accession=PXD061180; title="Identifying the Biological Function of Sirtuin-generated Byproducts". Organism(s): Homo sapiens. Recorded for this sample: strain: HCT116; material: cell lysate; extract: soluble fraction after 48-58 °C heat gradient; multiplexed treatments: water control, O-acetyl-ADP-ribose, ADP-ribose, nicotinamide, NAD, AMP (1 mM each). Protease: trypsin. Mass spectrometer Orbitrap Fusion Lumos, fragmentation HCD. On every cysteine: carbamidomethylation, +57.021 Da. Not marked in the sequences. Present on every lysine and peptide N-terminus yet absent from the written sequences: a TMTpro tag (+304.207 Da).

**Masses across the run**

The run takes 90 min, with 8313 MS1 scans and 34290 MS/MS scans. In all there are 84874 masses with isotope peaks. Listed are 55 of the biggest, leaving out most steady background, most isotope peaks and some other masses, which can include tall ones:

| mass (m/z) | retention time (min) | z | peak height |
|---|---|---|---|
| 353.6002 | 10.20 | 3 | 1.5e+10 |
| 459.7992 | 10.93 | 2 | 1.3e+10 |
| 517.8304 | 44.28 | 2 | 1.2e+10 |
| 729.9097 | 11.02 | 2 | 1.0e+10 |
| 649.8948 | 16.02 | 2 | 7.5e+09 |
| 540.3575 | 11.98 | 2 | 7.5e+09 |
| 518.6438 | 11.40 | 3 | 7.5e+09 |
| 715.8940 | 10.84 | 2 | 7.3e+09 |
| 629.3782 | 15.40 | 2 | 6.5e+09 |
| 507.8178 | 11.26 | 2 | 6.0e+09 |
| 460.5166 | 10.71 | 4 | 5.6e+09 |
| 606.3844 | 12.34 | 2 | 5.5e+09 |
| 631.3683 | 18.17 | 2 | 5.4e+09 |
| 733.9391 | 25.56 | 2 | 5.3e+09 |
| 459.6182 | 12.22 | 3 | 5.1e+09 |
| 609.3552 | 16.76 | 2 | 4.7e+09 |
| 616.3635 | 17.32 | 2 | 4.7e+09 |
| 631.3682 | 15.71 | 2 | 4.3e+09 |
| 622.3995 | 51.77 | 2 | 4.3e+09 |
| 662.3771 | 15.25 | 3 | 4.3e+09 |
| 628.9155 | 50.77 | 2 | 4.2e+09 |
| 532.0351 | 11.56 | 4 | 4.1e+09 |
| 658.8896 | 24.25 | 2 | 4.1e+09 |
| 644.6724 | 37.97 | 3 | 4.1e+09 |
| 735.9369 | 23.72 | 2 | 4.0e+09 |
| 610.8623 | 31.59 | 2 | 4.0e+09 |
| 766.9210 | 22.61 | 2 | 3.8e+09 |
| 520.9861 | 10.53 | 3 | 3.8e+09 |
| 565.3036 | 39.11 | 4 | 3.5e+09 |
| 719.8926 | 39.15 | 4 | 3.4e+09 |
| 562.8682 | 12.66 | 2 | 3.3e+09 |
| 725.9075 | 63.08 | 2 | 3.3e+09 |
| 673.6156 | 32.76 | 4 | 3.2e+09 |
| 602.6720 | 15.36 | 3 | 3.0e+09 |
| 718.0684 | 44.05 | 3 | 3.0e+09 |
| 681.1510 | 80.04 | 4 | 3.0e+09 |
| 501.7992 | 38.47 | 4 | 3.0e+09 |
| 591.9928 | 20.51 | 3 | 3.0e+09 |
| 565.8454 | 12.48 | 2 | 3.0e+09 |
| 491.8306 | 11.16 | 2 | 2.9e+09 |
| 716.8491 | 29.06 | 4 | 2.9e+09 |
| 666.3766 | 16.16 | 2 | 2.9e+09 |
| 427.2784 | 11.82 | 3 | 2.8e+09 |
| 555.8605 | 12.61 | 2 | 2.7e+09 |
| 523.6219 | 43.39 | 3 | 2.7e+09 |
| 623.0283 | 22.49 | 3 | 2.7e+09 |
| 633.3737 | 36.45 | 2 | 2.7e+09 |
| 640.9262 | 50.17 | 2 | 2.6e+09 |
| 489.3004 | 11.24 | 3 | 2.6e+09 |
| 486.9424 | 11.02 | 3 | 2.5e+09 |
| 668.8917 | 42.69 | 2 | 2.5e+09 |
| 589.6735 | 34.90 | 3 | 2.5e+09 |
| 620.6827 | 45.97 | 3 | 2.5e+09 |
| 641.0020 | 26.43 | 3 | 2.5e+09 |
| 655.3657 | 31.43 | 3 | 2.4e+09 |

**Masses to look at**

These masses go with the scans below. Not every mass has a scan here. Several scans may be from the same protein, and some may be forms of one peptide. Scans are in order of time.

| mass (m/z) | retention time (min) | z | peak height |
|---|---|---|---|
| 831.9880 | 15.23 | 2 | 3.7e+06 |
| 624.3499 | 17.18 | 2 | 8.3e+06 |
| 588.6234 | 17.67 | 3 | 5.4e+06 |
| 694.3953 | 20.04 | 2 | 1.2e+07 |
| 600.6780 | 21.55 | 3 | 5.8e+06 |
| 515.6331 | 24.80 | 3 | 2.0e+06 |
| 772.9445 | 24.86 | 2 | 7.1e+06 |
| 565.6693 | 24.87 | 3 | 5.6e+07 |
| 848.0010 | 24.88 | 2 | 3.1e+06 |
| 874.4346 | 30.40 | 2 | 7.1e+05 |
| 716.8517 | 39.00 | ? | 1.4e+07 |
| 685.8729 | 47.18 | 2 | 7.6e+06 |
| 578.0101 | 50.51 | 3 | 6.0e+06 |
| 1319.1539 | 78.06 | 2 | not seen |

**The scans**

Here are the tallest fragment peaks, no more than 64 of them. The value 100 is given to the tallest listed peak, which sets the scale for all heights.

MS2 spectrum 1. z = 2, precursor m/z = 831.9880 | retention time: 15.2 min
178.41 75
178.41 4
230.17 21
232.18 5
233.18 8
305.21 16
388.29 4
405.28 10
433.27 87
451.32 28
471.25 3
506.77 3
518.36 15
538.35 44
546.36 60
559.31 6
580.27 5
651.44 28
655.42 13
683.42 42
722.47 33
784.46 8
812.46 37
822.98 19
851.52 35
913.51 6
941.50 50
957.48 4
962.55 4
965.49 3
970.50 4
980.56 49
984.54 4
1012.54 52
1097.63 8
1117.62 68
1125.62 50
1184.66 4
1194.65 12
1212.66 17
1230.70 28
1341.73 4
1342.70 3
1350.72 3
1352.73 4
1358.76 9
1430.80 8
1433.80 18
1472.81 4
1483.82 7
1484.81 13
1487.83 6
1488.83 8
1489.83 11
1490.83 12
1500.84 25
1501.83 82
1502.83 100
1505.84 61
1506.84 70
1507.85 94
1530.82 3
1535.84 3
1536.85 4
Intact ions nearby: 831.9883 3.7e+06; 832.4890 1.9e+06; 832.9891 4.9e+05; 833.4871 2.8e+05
Peaks accounted for:
y1: 451.32
y2: 538.35
y3: 651.44
y4: 722.47
y5: 851.52
y6: 980.56
y7: 1117.62
y7 2+: 559.31
y8: 1230.70
b1: 433.27
b2: 546.36
b3: 683.42
b4: 812.46
b5: 941.50
b5 2+: 471.25
b6: 1012.54
b6 2+: 506.77
b7: 1125.62
b8: 1212.66
y6-H2O: 962.55
b8-H2O: 1194.65
a1: 405.28
a2: 518.36
a3: 655.42
a4: 784.46
a5: 913.51
a6: 984.54
a7: 1097.63
a8: 1184.66
precursor-H2O 2+: 822.98
cleaved tag: 305.21
Rank 1: QIHEEALSK (secure)

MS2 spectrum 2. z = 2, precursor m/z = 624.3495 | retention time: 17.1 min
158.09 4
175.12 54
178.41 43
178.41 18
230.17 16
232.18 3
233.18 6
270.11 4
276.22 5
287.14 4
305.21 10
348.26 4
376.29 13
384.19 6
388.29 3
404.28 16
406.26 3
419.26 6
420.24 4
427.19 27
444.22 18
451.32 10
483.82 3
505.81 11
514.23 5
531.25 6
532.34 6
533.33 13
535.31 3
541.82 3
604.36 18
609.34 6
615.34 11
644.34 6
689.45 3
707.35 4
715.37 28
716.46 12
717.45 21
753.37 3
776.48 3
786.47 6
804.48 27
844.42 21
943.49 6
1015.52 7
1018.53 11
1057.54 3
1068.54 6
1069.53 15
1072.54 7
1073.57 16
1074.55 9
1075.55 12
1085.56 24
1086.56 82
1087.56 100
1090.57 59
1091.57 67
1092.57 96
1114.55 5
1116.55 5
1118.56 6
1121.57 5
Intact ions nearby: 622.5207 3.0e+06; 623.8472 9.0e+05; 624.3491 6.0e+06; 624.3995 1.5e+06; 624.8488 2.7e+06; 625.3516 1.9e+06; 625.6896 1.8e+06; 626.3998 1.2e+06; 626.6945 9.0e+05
Peaks accounted for:
y1: 175.12
y4: 444.22
y5: 531.25
y6: 644.34
y7: 715.37
y8: 844.42
b1: 404.28
b2: 533.33
b3: 604.36
b4: 717.45
b5: 804.48
b8: 1073.57
y1-NH3: 158.09
y4-NH3: 427.19
y5-NH3: 514.23
b5-H2O: 786.47
a1: 376.29
a4: 689.45
a5: 776.48
precursor-H2O 2+: 615.34
internal PGD: 270.11
cleaved tag: 305.21
Rank 1: VEALSPGDR (secure)

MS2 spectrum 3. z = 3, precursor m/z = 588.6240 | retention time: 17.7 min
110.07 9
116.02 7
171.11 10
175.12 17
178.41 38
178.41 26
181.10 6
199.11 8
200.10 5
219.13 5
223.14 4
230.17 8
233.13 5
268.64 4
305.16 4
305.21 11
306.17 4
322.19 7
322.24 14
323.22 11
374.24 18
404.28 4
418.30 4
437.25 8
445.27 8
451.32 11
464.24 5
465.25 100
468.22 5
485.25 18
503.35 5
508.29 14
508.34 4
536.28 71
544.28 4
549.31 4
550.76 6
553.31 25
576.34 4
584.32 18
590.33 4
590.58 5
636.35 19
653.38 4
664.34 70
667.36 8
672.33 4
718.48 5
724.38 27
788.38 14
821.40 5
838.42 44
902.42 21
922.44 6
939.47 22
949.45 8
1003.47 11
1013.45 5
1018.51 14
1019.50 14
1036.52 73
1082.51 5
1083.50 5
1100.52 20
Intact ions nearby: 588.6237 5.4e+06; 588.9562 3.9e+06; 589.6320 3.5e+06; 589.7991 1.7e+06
Peaks accounted for:
y1: 175.12
y2: 322.19
y3: 485.25
y4: 584.32
y6: 788.38
y7: 902.42
y8: 1003.47
y9: 1100.52
y9 2+: 550.76
b1: 465.25
b2: 536.28
b3: 664.34
y2-NH3: 305.16
y3-NH3: 468.22
y5-CH4SO: 667.36
y6-CH4SO: 724.38
y7-CH4SO: 838.42
y8-CH4SO: 939.47
y9-CH4SO: 1036.52
y9-H2O: 1082.51
y9-NH3: 1083.50
a1: 437.25
a2: 508.29
a3: 636.35
internal PT-CO: 171.11
internal PT-H2O: 181.10
internal PT: 199.11
internal AQ: 200.10
cleaved tag: 305.21
Rank 1: CAQPTNGM[Oxidation]VYFR (secure)

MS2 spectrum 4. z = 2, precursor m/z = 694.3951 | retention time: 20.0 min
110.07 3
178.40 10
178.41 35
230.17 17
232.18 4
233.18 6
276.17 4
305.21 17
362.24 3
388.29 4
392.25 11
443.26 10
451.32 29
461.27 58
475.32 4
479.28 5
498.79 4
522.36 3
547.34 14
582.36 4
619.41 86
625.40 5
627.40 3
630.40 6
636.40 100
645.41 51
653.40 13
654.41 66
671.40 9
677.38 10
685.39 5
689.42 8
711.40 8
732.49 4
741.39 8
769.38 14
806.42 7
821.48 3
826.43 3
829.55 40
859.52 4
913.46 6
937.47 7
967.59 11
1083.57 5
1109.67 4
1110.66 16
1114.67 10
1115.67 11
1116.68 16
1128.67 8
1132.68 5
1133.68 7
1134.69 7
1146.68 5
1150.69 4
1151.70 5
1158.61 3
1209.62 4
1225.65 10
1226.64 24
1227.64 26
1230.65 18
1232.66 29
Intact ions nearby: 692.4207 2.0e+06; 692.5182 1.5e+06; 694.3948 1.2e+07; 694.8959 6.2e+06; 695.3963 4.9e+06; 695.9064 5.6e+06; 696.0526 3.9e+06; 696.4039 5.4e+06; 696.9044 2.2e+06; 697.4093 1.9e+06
Peaks accounted for:
y1: 451.32
y2: 582.36
y3: 711.40
y4: 826.43
y5: 913.46
b1: 362.24
b2: 475.32
b4: 677.38
b5: 806.42
b6: 937.47
precursor-H2O 2+: 685.39
cleaved tag: 305.21
Rank 1: GLSDEMK (probable)

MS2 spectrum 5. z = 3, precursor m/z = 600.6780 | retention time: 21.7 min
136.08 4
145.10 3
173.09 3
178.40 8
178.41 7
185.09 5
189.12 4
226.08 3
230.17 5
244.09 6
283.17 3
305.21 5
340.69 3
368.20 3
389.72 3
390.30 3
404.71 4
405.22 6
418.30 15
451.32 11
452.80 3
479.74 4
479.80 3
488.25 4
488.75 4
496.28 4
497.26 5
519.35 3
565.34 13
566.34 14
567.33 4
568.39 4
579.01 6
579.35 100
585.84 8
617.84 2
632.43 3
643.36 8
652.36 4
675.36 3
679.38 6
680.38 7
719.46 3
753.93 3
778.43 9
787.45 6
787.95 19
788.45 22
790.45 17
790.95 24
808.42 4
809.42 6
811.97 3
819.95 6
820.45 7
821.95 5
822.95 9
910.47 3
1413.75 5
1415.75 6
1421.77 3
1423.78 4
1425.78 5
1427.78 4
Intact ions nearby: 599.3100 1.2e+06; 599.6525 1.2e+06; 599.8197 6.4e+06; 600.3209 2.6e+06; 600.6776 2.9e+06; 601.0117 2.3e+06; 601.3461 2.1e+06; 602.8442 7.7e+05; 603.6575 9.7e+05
Peaks accounted for:
y1: 451.32
y4: 778.43
y4 2+: 389.72
b1: 418.30
b2: 519.35
b3: 632.43
b4: 719.46
b8 2+: 617.84
b9 2+: 675.36
a1: 390.30
precursor-CH4SO 3+: 579.35
cleaved tag: 305.21
Rank 1: LTLSM[Oxidation]RPDDK (probable)

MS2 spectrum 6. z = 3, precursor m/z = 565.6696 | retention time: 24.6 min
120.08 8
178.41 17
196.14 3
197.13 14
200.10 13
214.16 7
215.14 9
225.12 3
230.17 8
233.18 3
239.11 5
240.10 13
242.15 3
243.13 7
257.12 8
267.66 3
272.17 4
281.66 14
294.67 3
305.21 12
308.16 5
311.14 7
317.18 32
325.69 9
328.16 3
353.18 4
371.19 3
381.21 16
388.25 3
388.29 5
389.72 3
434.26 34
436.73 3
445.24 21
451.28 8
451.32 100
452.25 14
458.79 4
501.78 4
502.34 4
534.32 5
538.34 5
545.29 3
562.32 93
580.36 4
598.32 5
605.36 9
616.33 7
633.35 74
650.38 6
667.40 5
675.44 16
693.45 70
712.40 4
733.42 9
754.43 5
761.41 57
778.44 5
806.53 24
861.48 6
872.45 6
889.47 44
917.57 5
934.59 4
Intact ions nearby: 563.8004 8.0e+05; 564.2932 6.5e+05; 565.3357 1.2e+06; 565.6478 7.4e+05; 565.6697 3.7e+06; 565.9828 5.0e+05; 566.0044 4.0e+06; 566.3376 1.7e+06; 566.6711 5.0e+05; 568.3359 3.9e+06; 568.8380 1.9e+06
Peaks accounted for:
y1: 451.32
y3: 693.45
y4: 806.53
y5: 934.59
b1: 434.26
b2: 562.32
b3: 633.35
b4: 761.41
b5: 889.47
y3-H2O: 675.44
y5-NH3: 917.57
y5-H2O 2+: 458.79
b2-NH3: 545.29
b3-NH3: 616.33
b5-NH3: 872.45
a2: 534.32
a3: 605.36
a4: 733.42
a5: 861.48
internal QA: 200.10
internal QI-CO: 214.16
internal IE-CO: 215.14
internal IE-H2O: 225.12
internal QI: 242.15
internal IE: 243.13
internal QQ: 257.12
internal QAQ: 328.16
internal QIE-H2O: 353.18
internal QIE: 371.19
cleaved tag: 305.21
Rank 1: EQAQQIELK (secure)

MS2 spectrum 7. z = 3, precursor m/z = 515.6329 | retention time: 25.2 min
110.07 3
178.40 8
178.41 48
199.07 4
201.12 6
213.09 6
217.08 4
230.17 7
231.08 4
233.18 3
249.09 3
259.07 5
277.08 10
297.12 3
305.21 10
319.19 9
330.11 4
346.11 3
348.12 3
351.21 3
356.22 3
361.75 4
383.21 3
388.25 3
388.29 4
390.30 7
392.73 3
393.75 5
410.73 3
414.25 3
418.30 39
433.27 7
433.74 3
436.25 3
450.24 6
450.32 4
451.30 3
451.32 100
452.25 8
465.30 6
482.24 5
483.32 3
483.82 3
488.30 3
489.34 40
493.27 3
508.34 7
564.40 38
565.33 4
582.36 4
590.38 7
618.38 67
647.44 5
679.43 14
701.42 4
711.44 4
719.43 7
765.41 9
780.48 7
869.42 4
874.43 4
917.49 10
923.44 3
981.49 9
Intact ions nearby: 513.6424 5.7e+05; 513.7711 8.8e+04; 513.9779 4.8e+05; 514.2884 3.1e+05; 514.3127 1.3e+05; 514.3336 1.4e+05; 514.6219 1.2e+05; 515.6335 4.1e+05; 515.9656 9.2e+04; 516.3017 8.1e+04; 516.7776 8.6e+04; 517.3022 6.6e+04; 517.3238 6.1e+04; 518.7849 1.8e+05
Peaks accounted for:
y1: 451.32
y2: 564.40
y3: 679.43
y4: 780.48
b1: 418.30
b2: 489.34
b3: 618.38
b4: 765.41
b6: 981.49
b4-CH4SO: 701.42
b6-CH4SO: 917.49
a1: 390.30
a3: 590.38
internal TD-H2O: 199.07
internal TD: 217.08
internal M[Oxidation]T-H2O: 231.08
internal M[Oxidation]T: 249.09
internal EM[Oxidation]-H2O: 259.07
internal EM[Oxidation]: 277.08
internal AEM[Oxidation]-H2O: 330.11
internal AEM[Oxidation]: 348.12
cleaved tag: 305.21
Rank 1: IAEM[Oxidation]TDIK (secure)

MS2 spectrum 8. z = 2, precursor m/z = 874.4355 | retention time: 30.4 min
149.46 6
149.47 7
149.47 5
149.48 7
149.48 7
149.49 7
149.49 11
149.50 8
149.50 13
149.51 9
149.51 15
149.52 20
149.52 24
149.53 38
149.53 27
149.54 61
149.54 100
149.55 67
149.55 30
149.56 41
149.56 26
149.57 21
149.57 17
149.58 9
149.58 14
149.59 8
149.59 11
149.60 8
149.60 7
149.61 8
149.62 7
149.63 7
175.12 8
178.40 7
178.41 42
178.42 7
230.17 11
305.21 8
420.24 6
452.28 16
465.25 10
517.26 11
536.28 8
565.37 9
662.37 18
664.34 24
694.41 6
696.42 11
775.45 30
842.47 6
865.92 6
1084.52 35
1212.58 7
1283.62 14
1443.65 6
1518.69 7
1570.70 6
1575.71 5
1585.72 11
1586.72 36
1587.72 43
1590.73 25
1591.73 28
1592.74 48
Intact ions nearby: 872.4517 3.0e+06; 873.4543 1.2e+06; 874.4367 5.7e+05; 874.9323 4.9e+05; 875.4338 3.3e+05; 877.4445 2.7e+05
Peaks accounted for:
y1: 175.12
y9: 1084.52
y10: 1212.58
y11: 1283.62
b1: 465.25
b2: 536.28
b3: 664.34
precursor-NH3 2+: 865.92
cleaved tag: 305.21
Rank 1: CAQPTNGMVYFR (uncertain)

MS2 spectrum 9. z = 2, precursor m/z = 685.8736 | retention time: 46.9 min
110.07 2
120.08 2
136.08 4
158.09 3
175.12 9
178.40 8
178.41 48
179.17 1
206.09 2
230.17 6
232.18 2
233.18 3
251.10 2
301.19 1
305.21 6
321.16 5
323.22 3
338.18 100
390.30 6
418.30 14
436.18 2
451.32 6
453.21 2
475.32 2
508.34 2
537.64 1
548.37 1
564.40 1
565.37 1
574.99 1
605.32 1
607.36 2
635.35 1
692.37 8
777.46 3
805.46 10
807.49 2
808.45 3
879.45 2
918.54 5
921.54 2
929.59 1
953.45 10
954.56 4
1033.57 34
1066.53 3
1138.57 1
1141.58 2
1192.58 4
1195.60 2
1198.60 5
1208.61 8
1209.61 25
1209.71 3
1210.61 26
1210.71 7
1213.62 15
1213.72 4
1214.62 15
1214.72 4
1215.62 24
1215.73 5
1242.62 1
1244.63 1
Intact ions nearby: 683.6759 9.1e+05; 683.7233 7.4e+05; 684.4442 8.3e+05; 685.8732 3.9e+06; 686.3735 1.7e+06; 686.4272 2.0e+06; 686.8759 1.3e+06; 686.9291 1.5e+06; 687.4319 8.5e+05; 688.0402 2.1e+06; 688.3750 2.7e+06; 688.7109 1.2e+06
Peaks accounted for:
y1: 175.12
y2: 338.18
y3: 453.21
y8: 953.45
b1: 418.30
b2: 475.32
b3: 635.35
b4: 692.37
b5: 805.46
b6: 918.54
b7: 1033.57
y1-NH3: 158.09
y2-NH3: 321.16
y3-NH3: 436.18
a1: 390.30
a3: 607.36
a5: 777.46
imm. Y: 136.08
cleaved tag: 305.21
Rank 1: LGCGLLDYR (secure)
Probably mixed in: IFGGEIK, charge 2, m/z 686.43; its peaks: y1 451.32, y2 564.40, b2 565.37, y5 807.49, b5 808.45, b6 921.54, y6 954.56

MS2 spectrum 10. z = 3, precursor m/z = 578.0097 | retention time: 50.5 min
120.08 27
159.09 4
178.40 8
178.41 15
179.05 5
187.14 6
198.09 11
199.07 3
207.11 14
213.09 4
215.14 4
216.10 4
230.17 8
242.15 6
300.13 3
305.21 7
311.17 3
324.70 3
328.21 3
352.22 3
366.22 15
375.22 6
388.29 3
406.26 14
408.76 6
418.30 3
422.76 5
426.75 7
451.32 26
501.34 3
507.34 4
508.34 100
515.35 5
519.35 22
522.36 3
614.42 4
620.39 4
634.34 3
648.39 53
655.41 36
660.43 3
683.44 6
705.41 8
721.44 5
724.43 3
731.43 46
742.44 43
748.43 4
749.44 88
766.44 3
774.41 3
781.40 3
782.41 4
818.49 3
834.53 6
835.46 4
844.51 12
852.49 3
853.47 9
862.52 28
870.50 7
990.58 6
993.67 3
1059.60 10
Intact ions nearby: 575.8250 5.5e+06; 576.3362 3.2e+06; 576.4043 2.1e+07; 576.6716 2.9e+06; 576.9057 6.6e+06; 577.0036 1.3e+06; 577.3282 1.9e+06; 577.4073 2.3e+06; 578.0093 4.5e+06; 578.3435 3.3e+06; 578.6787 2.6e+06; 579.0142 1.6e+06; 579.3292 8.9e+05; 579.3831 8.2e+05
Peaks accounted for:
y1: 451.32
y2: 508.34
y3: 655.41
y3 2+: 328.21
y4: 742.44
y5: 870.50
b1: 406.26
b2: 519.35
b3: 648.39
b4: 749.44
b5: 862.52
b6: 990.58
y4-H2O: 724.43
y5-H2O: 852.49
y5-NH3: 853.47
y5-H2O 2+: 426.75
b2-H2O: 501.34
b4-H2O: 731.43
b5-H2O: 844.51
b7-H2O: 1059.60
a3: 620.39
a4: 721.44
a5: 834.53
internal TL-CO: 187.14
internal QS-H2O: 198.09
internal TL: 215.14
internal QS: 216.10
internal LQ: 242.15
imm. F: 120.08
cleaved tag: 305.21
Rank 1: TIETLQSFGK (secure)

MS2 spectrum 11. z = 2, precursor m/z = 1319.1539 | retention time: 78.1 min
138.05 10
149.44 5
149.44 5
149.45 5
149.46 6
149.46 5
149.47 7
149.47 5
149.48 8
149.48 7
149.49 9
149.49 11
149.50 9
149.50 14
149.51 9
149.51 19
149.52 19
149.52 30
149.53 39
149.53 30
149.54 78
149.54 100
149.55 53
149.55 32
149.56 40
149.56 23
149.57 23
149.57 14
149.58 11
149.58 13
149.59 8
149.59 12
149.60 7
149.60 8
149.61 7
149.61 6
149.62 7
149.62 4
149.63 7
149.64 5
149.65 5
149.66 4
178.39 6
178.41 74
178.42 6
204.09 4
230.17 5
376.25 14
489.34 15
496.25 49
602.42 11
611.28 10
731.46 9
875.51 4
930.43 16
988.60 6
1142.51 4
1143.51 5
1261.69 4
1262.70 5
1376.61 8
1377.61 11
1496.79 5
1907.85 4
Peaks accounted for:
y4: 496.25
y5: 611.28
y8: 930.43
y10: 1142.51
y12: 1376.61
b1: 376.25
b2: 489.34
b3: 602.42
b4: 731.46
b6: 875.51
b7: 988.60
b10: 1261.69
y10 isotope: 1143.51
b10 isotope: 1262.70
y12 isotope: 1377.61
Rank 1: ALIESGLGTDFSPDVGYN[Deamidated]GYTR (secure)

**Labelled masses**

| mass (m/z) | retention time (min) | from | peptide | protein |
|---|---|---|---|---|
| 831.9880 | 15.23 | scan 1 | QIHEEALSK | PITRM1 |
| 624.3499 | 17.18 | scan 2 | VEALSPGDR | PITRM1 |
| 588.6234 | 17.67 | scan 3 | CAQPTNGM[Oxidation]VYFR | PITRM1 |
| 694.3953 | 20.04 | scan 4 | GLSDEMK | PITRM1 |
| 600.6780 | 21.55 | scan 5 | LTLSM[Oxidation]RPDDK | PITRM1 |
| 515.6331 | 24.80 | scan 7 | IAEM[Oxidation]TDIK | PITRM1 |
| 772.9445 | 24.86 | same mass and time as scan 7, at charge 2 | IAEM[Oxidation]TDIK | PITRM1 |
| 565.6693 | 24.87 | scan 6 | EQAQQIELK | PITRM1 |
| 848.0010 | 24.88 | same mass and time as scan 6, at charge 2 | EQAQQIELK | PITRM1 |
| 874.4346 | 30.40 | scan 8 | CAQPTNGMVYFR (only a guess) | PITRM1, if the peptide is right |
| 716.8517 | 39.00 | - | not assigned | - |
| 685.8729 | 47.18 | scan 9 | LGCGLLDYR | PITRM1 |
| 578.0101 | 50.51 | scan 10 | TIETLQSFGK | PITRM1 |
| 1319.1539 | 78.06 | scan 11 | ALIESGLGTDFSPDVGYN[Deamidated]GYTR | PITRM1 |

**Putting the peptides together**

- Scans 1, 2, 3, 4, 5, 6, 7, 9, 10 and 11: 10 peptides of Presequence protease, mitochondrial (PITRM1, Q5JRX3). These scans cover residues 279-287, 364-385, 500-509, 526-534, 588-599, 625-642, 752-759, 928-937 and 980-986 of its 1037 residues. Scan 8 may belong here too.